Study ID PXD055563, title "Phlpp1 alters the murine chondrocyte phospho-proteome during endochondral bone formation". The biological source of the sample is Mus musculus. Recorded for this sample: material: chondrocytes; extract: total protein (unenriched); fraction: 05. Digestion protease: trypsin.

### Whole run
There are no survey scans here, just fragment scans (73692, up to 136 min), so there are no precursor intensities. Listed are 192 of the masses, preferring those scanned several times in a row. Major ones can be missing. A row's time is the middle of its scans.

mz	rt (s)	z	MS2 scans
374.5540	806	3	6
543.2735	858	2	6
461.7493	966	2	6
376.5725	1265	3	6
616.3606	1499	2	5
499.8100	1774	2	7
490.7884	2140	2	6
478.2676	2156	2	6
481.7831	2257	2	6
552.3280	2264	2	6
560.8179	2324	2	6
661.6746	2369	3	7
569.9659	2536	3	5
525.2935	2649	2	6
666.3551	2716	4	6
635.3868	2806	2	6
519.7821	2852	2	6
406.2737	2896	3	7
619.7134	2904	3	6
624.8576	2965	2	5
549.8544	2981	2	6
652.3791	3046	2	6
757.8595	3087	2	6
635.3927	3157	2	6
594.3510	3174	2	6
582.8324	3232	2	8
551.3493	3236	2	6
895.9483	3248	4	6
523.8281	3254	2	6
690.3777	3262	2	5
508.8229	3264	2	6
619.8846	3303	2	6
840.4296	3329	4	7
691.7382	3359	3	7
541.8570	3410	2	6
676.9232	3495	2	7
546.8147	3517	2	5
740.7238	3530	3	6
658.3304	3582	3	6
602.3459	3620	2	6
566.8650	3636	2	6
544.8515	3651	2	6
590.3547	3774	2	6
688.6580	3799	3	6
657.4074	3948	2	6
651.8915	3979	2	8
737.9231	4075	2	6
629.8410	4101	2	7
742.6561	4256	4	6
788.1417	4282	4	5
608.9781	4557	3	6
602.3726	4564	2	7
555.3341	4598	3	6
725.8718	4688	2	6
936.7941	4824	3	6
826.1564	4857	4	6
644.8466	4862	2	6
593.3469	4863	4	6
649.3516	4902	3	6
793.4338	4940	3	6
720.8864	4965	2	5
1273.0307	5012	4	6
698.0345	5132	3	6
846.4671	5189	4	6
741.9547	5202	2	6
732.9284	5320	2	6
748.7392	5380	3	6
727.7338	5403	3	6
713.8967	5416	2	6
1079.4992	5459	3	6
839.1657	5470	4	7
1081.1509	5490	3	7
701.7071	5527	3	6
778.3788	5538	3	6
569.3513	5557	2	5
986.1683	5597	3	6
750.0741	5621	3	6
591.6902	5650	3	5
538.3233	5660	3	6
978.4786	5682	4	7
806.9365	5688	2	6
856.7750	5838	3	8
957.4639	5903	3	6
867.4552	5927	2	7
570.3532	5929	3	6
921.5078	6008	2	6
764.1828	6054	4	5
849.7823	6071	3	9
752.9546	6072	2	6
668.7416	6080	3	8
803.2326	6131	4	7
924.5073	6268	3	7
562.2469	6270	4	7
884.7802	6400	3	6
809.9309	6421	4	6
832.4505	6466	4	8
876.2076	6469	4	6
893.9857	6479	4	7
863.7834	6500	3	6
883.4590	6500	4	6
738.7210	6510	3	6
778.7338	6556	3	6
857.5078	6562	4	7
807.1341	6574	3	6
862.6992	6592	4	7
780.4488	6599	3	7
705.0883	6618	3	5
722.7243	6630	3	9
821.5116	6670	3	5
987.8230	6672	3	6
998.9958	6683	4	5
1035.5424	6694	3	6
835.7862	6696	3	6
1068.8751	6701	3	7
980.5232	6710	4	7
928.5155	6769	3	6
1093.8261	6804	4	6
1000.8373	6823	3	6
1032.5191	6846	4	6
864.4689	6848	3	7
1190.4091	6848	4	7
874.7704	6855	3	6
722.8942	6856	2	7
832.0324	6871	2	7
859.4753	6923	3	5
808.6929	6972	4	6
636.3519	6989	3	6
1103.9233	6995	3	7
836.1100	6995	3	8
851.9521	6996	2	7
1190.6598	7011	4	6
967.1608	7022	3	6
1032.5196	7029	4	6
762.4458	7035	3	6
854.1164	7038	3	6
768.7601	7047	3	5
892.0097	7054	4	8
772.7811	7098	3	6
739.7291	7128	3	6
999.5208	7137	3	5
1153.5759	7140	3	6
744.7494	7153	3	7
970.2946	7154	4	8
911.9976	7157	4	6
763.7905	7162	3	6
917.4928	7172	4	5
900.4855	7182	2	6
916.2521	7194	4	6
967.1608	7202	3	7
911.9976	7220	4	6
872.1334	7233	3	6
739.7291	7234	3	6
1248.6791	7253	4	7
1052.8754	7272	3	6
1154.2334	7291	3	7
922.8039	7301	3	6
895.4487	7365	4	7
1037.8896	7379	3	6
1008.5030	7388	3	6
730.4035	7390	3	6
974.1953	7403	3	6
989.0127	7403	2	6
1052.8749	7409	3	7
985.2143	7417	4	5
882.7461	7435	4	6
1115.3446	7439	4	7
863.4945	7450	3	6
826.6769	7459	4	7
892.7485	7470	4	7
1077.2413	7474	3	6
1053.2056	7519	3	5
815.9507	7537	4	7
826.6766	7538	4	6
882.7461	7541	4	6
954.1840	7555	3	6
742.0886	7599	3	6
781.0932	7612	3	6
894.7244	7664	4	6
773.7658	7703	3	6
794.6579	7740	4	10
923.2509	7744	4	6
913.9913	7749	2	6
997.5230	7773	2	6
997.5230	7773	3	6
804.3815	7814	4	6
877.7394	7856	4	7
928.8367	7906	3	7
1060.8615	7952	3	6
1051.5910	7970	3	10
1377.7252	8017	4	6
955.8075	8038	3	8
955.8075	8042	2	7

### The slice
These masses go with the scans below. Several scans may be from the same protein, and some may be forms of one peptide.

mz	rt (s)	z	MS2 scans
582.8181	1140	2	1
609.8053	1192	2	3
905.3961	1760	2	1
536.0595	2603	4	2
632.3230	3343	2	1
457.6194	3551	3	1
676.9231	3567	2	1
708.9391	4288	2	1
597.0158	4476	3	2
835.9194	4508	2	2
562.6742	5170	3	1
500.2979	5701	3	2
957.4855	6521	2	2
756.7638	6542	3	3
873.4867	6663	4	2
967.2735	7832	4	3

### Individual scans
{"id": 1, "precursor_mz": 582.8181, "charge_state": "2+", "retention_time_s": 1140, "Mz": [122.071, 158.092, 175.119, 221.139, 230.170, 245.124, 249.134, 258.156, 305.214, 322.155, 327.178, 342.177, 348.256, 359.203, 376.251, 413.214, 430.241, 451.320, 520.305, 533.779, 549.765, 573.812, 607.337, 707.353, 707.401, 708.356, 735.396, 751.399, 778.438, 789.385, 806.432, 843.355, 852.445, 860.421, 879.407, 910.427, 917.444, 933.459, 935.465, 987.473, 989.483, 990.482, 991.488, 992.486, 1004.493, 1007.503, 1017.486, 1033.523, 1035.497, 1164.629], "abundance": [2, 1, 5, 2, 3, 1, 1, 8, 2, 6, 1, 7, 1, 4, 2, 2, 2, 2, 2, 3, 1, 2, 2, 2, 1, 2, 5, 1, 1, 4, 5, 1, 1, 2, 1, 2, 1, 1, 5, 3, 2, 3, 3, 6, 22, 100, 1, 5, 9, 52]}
Ion assignments: 158.092: y1-NH3+, 175.119: y1+, 245.124: y2-NH3+, 305.214: intact tag, 342.177: y3-NH3+, 348.256: a1+, 359.203: y3+, 376.251: b1+, 413.214: y4-NH3+, 430.241: y4+, 520.305: b3+, 573.812: parent-H2O++, 607.337: b4+, 707.401: a5+, 735.396: b5+, 778.438: a6+, 789.385: y8+, 806.432: b6+, 1164.629: parent+
Top hit: [TMTpro]-AGSSQAPSR
Match probability: 90%

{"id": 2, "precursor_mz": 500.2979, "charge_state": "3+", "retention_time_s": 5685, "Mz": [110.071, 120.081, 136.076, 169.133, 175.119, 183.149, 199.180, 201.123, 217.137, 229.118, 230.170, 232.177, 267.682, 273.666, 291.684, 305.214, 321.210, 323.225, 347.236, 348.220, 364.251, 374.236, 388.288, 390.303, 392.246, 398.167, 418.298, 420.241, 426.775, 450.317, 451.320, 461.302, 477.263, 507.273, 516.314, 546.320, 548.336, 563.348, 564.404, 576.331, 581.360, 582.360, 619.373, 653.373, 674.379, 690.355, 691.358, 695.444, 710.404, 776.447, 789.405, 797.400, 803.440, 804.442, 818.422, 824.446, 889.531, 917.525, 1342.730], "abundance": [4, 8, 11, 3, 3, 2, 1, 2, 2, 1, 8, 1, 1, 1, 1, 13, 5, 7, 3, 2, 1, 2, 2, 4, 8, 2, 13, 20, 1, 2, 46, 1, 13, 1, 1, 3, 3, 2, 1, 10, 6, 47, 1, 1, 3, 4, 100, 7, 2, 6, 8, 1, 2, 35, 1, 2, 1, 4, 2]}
Ion assignments: 201.123: internal DL-CO, 229.118: internal DL, 291.684: y2++, 305.214: intact tag, 392.246: a1+, 420.241: b1+, 451.320: y1+, 477.263: b2+, 548.336: a3+, 576.331: b3+, 582.360: y2+, 691.358: b4+, 695.444: y3+, 776.447: a5+, 804.442: b5+, 889.531: a6+, 917.525: b6+
Top hit: [TMTpro]-N[Deamidated]GVDLLMK[TMTpro]
Match probability: 99%

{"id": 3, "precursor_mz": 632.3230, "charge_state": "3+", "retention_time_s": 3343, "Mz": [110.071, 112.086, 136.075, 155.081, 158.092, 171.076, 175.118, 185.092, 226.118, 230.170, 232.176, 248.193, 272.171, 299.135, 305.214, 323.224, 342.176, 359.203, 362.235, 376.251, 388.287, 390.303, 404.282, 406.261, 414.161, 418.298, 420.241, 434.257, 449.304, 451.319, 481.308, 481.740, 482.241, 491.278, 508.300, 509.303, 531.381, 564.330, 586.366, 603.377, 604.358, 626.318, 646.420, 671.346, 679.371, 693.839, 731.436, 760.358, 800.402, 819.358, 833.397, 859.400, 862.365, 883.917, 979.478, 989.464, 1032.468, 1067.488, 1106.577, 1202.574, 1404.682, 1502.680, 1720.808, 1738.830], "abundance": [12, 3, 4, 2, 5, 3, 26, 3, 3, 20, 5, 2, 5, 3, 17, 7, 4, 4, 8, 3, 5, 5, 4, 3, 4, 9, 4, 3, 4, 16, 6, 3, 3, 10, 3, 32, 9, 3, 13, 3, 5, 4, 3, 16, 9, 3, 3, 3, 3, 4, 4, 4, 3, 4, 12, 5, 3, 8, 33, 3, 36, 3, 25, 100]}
Ion assignments: 112.086: R-NH3 immonium, 158.092: y1-NH3+, 175.118: y1+, 305.214: intact tag, 342.176: y3-NH3+, 359.203: y3+, 376.251: b1+, 491.278: b2+, 604.358: b3+, 626.318: parent-H2O+++, 671.346: y6+, 693.839: y13-H2O++, 760.358: y14++, 862.365: y8-NH3+, 1032.468: y10-NH3+, 1404.682: y13+, 1502.680: y14-NH3+
Top hit: [TMTpro]-ADLNQGIGEPQSPSR and a sodium ion in place of a proton (+21.982 Da), position not fixed by the fragments
Match probability: 40%

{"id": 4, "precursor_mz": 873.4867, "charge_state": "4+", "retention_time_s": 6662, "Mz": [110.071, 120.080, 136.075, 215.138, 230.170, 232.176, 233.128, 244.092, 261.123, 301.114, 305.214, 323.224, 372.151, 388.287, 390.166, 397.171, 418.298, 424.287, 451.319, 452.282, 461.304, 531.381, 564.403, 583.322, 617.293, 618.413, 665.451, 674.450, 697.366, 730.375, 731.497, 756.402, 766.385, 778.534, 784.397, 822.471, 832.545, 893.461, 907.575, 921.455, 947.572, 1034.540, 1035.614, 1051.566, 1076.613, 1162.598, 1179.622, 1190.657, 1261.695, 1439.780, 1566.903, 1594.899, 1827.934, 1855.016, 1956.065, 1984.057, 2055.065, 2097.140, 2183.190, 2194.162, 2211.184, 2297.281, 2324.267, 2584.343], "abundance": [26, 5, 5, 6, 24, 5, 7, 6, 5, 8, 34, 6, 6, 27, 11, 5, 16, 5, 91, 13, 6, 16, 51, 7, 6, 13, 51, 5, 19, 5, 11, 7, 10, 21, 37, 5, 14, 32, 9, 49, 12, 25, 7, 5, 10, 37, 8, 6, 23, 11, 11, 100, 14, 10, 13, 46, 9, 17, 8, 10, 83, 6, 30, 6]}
Ion assignments: 110.071: H immonium, 120.080: F immonium, 136.075: Y immonium, 215.138: internal LT, 233.128: internal PY-CO, 261.123: internal PY, 305.214: intact tag, 390.166: internal PYE, 424.287: a1+, 451.319: y1+, 452.282: b1+, 564.403: y2+, 583.322: b2+, 617.293: internal PYEIN, 665.451: y3+, 674.450: internal LQK[TMTpro], 697.366: b3+, 730.375: internal PYEINL, 756.402: a4+, 766.385: b4-H2O+, 778.534: y4+, 784.397: b4+, 822.471: internal K[TMTpro]PYE, 893.461: a5+, 907.575: y5+, 921.455: b5+, 1034.540: b6+, 1162.598: b7+, 1566.903: a8+, 1594.899: b8+, 1855.016: b10+, 1956.065: a11+, 1984.057: b11+, 2097.140: b12+, 2183.190: a13+, 2194.162: b13-NH3+, 2211.184: b13+, 2324.267: b14+, 2584.343: b16+
Top hit: [TMTpro]-FMNSHLQK[TMTpro]PYEINLMEELTLK[TMTpro]
Match probability: 99%

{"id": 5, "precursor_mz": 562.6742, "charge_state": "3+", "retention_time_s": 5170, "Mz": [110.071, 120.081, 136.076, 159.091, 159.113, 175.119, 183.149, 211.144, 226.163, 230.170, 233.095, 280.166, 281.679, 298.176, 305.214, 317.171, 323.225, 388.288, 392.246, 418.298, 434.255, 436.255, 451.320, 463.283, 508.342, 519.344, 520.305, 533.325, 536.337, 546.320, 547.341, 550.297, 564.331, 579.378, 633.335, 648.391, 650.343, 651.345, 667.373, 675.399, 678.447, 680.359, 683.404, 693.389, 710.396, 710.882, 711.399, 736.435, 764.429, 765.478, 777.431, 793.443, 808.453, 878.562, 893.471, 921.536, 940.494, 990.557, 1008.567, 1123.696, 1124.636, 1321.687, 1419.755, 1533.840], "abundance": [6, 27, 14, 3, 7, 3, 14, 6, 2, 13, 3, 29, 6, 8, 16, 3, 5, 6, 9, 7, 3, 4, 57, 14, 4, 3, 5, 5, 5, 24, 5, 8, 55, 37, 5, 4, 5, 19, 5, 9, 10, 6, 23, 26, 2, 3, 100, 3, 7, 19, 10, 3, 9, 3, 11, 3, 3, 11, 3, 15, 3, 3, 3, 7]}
Ion assignments: 120.081: F immonium, 183.149: internal PL-CO, 211.144: internal PL, 226.163: y1++, 280.166: internal PLS-H2O, 281.679: y2-NH3++, 298.176: internal PLS, 305.214: intact tag, 392.246: b1+, 451.320: y1+, 463.283: b2+, 536.337: a3+, 546.320: b3-H2O+, 564.331: b3+, 579.378: y2+, 678.447: y3+, 683.404: a4+, 693.389: b4-H2O+, 711.399: b4+, 765.478: y4+, 808.453: b5+, 878.562: y5+, 921.536: b6+, 990.557: b7-H2O+, 1008.567: b7+
Top hit: [TMTpro]-SATFPLSVQK[TMTpro]
Match probability: 99%

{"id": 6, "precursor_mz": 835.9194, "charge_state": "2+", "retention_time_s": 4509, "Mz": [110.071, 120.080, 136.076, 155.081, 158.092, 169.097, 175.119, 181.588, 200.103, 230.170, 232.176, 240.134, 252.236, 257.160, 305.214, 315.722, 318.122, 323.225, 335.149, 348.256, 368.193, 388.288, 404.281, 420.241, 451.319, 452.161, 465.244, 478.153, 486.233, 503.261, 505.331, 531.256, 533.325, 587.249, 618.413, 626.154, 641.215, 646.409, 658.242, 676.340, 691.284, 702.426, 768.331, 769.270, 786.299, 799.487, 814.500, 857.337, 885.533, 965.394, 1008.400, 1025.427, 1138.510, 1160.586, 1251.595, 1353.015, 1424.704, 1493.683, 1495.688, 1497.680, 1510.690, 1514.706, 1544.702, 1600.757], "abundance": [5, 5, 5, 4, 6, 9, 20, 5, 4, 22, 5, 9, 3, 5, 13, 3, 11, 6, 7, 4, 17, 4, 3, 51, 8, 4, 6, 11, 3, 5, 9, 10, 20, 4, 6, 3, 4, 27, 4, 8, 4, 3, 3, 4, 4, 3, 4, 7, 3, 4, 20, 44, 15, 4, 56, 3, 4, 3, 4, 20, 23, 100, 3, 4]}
Ion assignments: 136.076: Y immonium, 158.092: y1-NH3+, 169.097: internal PA, 175.119: y1+, 200.103: internal AQ, 240.134: internal PAA, 305.214: intact tag, 318.122: y2-NH3+, 335.149: y2+, 368.193: internal PAAQ, 420.241: b1+, 452.161: internal QYC[Carbamidomethyl], 478.153: y3-NH3+, 505.331: a2+, 531.256: internal PAAQY, 533.325: b2+, 618.413: a3+, 641.215: y4-NH3+, 646.409: b3+, 658.242: y4+, 691.284: internal PAAQYC[Carbamidomethyl], 769.270: y5-NH3+, 786.299: y5+, 814.500: b5+, 857.337: y6+, 885.533: b6+, 1008.400: y8-NH3+, 1025.427: y8+, 1138.510: y9+, 1251.595: y10+
Top hit: [TMTpro]-DLLPAAQYC[Carbamidomethyl]C[Carbamidomethyl]R
Match probability: 99%

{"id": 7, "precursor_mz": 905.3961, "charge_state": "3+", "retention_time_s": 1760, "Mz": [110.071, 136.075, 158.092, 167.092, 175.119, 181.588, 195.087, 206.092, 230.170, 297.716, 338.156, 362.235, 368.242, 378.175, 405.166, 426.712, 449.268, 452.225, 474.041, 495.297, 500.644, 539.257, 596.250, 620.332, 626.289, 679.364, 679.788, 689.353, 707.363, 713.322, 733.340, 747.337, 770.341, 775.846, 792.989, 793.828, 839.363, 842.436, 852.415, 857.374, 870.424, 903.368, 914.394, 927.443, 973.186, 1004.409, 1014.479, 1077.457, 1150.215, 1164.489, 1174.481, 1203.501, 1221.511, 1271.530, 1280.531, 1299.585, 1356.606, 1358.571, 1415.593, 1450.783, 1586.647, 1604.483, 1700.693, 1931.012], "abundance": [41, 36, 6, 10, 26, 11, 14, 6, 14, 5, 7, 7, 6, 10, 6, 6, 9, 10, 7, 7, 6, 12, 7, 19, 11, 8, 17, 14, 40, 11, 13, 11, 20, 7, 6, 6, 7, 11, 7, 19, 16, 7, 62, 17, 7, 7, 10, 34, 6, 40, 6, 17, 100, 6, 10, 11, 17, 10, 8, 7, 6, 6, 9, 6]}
Ion assignments: 110.071: H immonium, 136.075: Y immonium, 158.092: y1-NH3+, 167.092: internal GH-CO, 175.119: y1+, 195.087: internal GH, 362.235: b1+, 378.175: y3-NH3+, 449.268: b2+, 452.225: y4+, 539.257: y5+, 620.332: b5+, 626.289: y6+, 679.364: a6+, 679.788: y14++, 689.353: b6-H2O+, 707.363: b6+, 713.322: y7+, 747.337: b16++, 770.341: y8+, 775.846: b17++, 793.828: y18++, 839.363: y9-H2O+, 842.436: a7+, 852.415: b7-H2O+, 857.374: y9+, 870.424: b7+, 914.394: y10+, 927.443: b8+, 1004.409: y23++, 1014.479: b9+, 1077.457: y11+, 1164.489: y12+, 1203.501: y13-H2O+, 1221.511: y13+, 1299.585: b14+, 1356.606: b15+, 1358.571: y14+, 1415.593: y15+, 1586.647: y18+, 1700.693: y20+
Top hit: [TMTpro]-GSGGGSYGSGGGGGGHGSYGSGSSSGGYR
Match probability: 99%

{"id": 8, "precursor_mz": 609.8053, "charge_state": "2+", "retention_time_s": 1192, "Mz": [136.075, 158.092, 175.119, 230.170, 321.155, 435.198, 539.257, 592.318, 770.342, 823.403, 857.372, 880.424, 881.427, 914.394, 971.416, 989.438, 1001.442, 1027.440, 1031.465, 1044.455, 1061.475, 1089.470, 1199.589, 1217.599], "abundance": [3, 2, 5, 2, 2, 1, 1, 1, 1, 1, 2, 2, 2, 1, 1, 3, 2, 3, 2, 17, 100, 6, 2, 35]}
Compared with scan 7, the neutral mass is about 1495.57 Da lighter. Shared peaks include scan 7's y1+, y5+, y8+ and y9+.
Ion assignments: 136.075: Y immonium, 158.092: y1-NH3+, 175.119: y1+, 321.155: y2-NH3+, 435.198: y4-NH3+, 539.257: y5+, 770.342: y8+, 857.372: y9+, 881.427: b8+
Top hit: [TMTpro]-GSGSSSGGYR
Match probability: 90%

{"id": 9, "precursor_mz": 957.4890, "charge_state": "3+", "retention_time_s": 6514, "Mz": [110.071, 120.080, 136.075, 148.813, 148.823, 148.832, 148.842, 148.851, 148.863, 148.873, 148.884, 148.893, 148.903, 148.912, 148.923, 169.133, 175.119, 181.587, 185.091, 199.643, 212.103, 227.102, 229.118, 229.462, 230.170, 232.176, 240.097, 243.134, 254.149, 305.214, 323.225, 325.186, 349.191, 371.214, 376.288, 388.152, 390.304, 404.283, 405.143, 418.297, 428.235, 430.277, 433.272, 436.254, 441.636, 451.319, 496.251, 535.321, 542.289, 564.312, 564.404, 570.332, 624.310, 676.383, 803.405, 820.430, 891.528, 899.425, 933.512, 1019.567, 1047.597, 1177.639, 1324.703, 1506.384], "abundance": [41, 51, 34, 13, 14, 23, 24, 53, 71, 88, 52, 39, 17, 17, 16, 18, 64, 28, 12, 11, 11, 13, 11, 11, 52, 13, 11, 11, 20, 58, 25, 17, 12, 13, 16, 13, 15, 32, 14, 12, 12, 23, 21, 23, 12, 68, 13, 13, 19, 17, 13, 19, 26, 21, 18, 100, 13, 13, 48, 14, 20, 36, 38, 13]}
Ion assignments: no assignments
Top hit: no reliable match

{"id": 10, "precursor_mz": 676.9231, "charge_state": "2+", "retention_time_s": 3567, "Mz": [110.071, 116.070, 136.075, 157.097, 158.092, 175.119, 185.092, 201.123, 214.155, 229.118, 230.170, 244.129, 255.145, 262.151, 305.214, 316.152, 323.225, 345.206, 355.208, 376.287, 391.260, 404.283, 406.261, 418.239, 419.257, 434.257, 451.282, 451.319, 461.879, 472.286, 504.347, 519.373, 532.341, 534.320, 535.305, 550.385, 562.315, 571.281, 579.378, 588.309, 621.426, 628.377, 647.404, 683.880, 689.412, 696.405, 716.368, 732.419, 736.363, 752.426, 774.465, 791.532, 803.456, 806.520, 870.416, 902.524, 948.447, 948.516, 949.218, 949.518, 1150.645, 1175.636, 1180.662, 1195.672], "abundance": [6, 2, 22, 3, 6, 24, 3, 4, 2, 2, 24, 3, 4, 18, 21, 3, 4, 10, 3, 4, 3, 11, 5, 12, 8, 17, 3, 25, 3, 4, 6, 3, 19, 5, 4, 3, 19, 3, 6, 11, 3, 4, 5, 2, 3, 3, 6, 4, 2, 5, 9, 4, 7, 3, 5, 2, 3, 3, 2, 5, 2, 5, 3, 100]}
Ion assignments: 305.214: intact tag, 406.261: a1+, 434.257: b1+, 451.319: y1+, 534.320: a2+, 550.385: y2+, 562.315: b2+, 621.426: y3+, 647.404: a3+, 732.419: b4+, 791.532: y5+, 803.456: b5+, 902.524: b6+
Top hit: [TMTpro]-EQLGAVK[TMTpro]
Match probability: 50%

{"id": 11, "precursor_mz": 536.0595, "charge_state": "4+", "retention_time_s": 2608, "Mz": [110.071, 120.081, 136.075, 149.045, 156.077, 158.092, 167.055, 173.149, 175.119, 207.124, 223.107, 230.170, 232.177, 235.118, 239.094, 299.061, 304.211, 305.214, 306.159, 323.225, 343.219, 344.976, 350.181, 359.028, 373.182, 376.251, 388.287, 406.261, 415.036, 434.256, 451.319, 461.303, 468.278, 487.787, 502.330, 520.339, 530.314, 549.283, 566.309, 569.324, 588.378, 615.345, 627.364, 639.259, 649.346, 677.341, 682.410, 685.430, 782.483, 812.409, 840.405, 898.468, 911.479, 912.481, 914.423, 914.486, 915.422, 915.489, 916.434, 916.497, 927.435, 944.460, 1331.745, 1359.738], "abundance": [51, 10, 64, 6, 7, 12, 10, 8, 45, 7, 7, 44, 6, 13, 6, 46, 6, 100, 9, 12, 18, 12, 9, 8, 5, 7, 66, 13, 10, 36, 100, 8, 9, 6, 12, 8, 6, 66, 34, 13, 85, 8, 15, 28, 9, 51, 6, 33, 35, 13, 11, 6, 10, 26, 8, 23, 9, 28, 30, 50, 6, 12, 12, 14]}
Ion assignments: 110.071: H immonium, 136.075: Y immonium, 207.124: internal PH-CO, 235.118: internal PH, 305.214: intact tag, 343.219: y3++, 406.261: a1+, 434.256: b1+, 451.319: y1+, 502.330: internal SK[TMTpro]-H2O, 520.339: internal SK[TMTpro], 549.283: b2+, 588.378: y2+, 649.346: a3+, 677.341: b3+, 685.430: y3+, 782.483: y4+, 812.409: a4+, 840.405: b4+, 927.435: b5+, 1331.745: a6+, 1359.738: b6+
Top hit: [TMTpro]-EDQYSK[TMTpro]PPHK[TMTpro]
Match probability: 99%

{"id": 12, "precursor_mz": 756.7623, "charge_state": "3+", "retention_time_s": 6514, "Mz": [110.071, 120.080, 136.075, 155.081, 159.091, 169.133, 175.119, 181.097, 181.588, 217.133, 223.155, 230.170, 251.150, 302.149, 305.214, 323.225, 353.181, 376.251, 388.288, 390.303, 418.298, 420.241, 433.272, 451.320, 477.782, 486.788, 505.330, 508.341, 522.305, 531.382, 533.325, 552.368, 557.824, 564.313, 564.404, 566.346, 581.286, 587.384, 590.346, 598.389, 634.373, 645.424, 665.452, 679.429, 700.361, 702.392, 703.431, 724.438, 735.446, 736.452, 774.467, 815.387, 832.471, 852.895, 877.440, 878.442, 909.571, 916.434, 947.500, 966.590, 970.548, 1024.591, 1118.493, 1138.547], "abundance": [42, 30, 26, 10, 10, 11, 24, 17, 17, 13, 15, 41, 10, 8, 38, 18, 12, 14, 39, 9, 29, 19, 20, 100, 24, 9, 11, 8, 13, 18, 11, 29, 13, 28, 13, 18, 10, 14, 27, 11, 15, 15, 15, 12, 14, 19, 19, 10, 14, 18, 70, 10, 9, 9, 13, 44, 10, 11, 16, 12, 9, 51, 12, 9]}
Ion assignments: 120.080: F immonium, 302.149: internal GPF, 305.214: intact tag, 420.241: b1+, 451.320: y1+, 505.330: a2+, 533.325: b2+, 552.368: y2+, 590.346: b3+, 665.452: y3+, 703.431: b4+, 832.471: b5+, 909.571: y5+, 947.500: b6+, 966.590: y6+
Top hit: [TMTpro]-DLGLEDNQLGPFLTK[TMTpro]
Match probability: 99%
Further peaks fit a co-eluting peptide: [TMTpro]-SLEEDIC[Carbamidomethyl]SDTSFMFQR (3+, m/z 757.02): 175.119: y1+, 581.286: y4+, 634.373: b3+, 815.387: y6+, 878.442: b5+, 916.434: y7+, 1118.493: y9+

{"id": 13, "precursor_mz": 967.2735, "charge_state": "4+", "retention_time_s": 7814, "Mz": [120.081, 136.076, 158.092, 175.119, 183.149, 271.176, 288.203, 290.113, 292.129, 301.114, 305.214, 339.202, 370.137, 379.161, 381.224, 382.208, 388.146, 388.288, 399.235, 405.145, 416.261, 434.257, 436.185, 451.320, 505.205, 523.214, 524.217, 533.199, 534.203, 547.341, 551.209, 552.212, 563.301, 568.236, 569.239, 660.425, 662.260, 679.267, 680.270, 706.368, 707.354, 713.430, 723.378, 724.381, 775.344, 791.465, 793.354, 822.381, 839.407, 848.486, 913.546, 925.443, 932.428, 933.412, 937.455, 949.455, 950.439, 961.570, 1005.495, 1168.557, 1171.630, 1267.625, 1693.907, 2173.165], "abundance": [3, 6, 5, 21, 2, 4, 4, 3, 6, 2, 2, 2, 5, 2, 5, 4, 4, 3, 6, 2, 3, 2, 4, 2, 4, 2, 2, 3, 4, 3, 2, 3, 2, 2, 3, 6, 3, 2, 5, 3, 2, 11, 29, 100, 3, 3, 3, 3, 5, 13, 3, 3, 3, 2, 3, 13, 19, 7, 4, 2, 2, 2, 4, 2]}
Ion assignments: 120.081: F immonium, 158.092: y1-NH3+, 175.119: y1+, 305.214: intact tag, 339.202: internal PIQ, 434.257: b1+, 547.341: b2+, 660.425: b3+, 713.430: y7+, 791.465: b4+, 848.486: b5+, 913.546: y9+, 961.570: b6+, 1171.630: y11+, 1693.907: y16+, 2173.165: b13+
Top hit: [TMTpro]-ELLMGIFEMGWEK[TMTpro]PSPIQEESIPIALSGR
Match probability: 90%

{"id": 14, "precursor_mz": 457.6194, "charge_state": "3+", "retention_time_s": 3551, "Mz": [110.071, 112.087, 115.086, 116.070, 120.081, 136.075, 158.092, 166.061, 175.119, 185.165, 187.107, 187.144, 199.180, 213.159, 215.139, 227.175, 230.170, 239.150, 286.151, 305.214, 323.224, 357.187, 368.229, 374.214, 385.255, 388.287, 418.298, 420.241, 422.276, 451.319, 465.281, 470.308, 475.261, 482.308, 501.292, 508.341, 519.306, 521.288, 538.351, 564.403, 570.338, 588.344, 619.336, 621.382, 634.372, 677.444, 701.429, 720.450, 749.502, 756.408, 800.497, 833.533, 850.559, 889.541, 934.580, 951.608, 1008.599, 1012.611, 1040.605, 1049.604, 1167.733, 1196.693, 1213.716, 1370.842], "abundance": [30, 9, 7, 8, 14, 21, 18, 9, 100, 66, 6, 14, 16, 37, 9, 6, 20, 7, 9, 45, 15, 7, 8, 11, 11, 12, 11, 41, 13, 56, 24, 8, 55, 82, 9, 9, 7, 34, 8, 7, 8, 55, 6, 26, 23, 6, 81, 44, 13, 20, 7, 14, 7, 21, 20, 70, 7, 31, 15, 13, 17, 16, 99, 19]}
Ion assignments: 112.087: R-NH3 immonium, 158.092: y1-NH3+, 175.119: y1+, 305.214: intact tag, 368.229: y3-NH3+, 385.255: y3+, 420.241: b1+, 465.281: y4-NH3+, 470.308: internal TLVR, 482.308: y4+, 521.288: b2+, 621.382: y5-NH3+, 634.372: b3+, 720.450: y6-NH3+, 833.533: y7-NH3+, 850.559: y7+, 889.541: b5+, 934.580: y8-NH3+, 951.608: y8+, 1370.842: parent+
Top hit: [TMTpro]-DTLVRPPIR
Match probability: 99%

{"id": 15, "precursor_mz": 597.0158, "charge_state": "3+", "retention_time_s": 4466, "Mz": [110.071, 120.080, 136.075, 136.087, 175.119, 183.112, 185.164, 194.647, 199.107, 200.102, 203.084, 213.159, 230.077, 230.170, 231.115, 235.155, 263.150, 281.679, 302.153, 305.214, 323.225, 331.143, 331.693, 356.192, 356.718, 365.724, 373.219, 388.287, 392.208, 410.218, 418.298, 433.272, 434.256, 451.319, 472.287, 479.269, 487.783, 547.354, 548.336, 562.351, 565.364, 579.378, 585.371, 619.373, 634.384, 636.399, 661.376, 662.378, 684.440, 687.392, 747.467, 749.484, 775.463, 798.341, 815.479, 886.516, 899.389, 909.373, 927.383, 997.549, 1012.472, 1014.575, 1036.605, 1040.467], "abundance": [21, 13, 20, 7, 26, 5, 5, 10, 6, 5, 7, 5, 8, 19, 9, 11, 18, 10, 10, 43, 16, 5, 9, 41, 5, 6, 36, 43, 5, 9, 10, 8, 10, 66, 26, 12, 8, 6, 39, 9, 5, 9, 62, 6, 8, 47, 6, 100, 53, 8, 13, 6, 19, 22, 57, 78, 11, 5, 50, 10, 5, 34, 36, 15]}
Ion assignments: 175.119: y1+, 185.164: internal VI-CO, 199.107: internal PT, 200.102: internal QA, 203.084: internal AM, 213.159: internal VI, 230.077: internal DN, 231.115: internal MV, 302.153: internal AMV, 305.214: intact tag, 331.143: internal QAM, 331.693: b3++, 356.192: y3-NH3+, 373.219: y3+, 472.287: y4+, 479.269: b6-NH3++, 487.783: b6++, 548.336: b2+, 585.371: y5+, 634.384: a3+, 662.378: b3+, 684.440: y6+, 747.467: a4+, 775.463: b4+, 815.479: y7+, 886.516: y8+, 997.549: y9-NH3+, 1014.575: y9+
Top hit: K[TMTpro]DNIQAMVIVPTR
Match probability: 98%

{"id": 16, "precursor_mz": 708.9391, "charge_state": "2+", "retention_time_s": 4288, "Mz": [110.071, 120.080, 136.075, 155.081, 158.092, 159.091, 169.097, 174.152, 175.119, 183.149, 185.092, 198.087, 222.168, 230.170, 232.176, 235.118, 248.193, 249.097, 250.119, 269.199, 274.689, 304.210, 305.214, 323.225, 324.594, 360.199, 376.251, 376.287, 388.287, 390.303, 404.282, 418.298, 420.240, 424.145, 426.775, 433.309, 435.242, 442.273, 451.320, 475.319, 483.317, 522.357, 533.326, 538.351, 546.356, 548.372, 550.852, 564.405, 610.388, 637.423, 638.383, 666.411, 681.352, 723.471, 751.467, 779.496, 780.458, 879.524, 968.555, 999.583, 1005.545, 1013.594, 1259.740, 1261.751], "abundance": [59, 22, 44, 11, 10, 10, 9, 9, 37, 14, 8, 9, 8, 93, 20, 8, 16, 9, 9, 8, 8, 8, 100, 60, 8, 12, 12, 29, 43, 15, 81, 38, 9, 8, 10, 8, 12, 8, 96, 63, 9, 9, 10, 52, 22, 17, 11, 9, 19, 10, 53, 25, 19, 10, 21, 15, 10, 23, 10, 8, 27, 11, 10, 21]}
Ion assignments: 136.075: Y immonium, 305.214: intact tag, 376.287: a1+, 404.282: b1+, 433.309: y1-H2O+, 451.320: y1+, 475.319: b2+, 538.351: y2+, 610.388: a3+, 638.383: b3+, 666.411: y3+, 723.471: a4+, 751.467: b4+, 779.496: y4+, 879.524: b5+, 1013.594: y6+
Top hit: [TMTpro]-VAYLQSK[TMTpro]
Match probability: 98%

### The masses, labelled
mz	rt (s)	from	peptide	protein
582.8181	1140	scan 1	[TMTpro]-AGSSQAPSR	Ckap2
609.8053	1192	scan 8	[TMTpro]-GSGSSSGGYR	KRT1 of Homo sapiens (or a close relative), a contaminant
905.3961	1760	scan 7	[TMTpro]-GSGGGSYGSGGGGGGHGSYGSGSSSGGYR	KRT1 of Homo sapiens (or a close relative), a contaminant
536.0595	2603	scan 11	[TMTpro]-EDQYSK[TMTpro]PPHK[TMTpro]	Fndc3b
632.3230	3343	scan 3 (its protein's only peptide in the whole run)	[TMTpro]-ADLNQGIGEPQSPSR + a sodium ion in place of a proton (+21.982 Da) (site open) (only a guess)	Efhd2, if the peptide is right (rests on one peptide)
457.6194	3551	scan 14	[TMTpro]-DTLVRPPIR	Ckap2
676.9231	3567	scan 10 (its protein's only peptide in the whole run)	[TMTpro]-EQLGAVK[TMTpro] (only a guess)	Arhgap10, if the peptide is right (rests on one peptide)
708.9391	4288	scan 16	[TMTpro]-VAYLQSK[TMTpro]	Mterf3
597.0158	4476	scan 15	K[TMTpro]DNIQAMVIVPTR	Ddx6
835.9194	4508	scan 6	[TMTpro]-DLLPAAQYC[Carbamidomethyl]C[Carbamidomethyl]R	Fndc3b
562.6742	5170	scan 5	[TMTpro]-SATFPLSVQK[TMTpro]	Ddx6
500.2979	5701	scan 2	[TMTpro]-N[Deamidated]GVDLLMK[TMTpro]	Arpc5
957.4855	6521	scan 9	unassigned	-
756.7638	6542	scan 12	[TMTpro]-DLGLEDNQLGPFLTK[TMTpro]	Mterf3
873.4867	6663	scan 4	[TMTpro]-FMNSHLQK[TMTpro]PYEINLMEELTLK[TMTpro]	Ddx6
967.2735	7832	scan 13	[TMTpro]-ELLMGIFEMGWEK[TMTpro]PSPIQEESIPIALSGR	Ddx6

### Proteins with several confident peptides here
- Scans 1 and 14: 2 peptides of Cytoskeleton-associated protein 2 (Ckap2, Q3V1H1). These scans cover residues 247-255 and 299-307 of its 664 residues.
- Scans 4, 5, 13 and 15: 4 peptides of Probable ATP-dependent RNA helicase DDX6 (Ddx6, P54823). These scans cover residues 106-134, 162-174 and 277-307 of its 483 residues.
- Scans 6 and 11: 2 peptides of Fibronectin type III domain-containing protein 3B (Fndc3b, Q6NWW9). These scans cover residues 184-193 and 829-839 of its 1207 residues.
- Scans 7 and 8: 2 peptides of Keratin, type II cytoskeletal 1 (KRT1, P04264, Homo sapiens), a common contaminant. These scans cover residues 560-588 of its 644 residues.
- Scans 12 and 16: 2 peptides of Transcription termination factor 3, mitochondrial (Mterf3, Q8R3J4). These scans cover residues 192-206 and 222-228 of its 412 residues.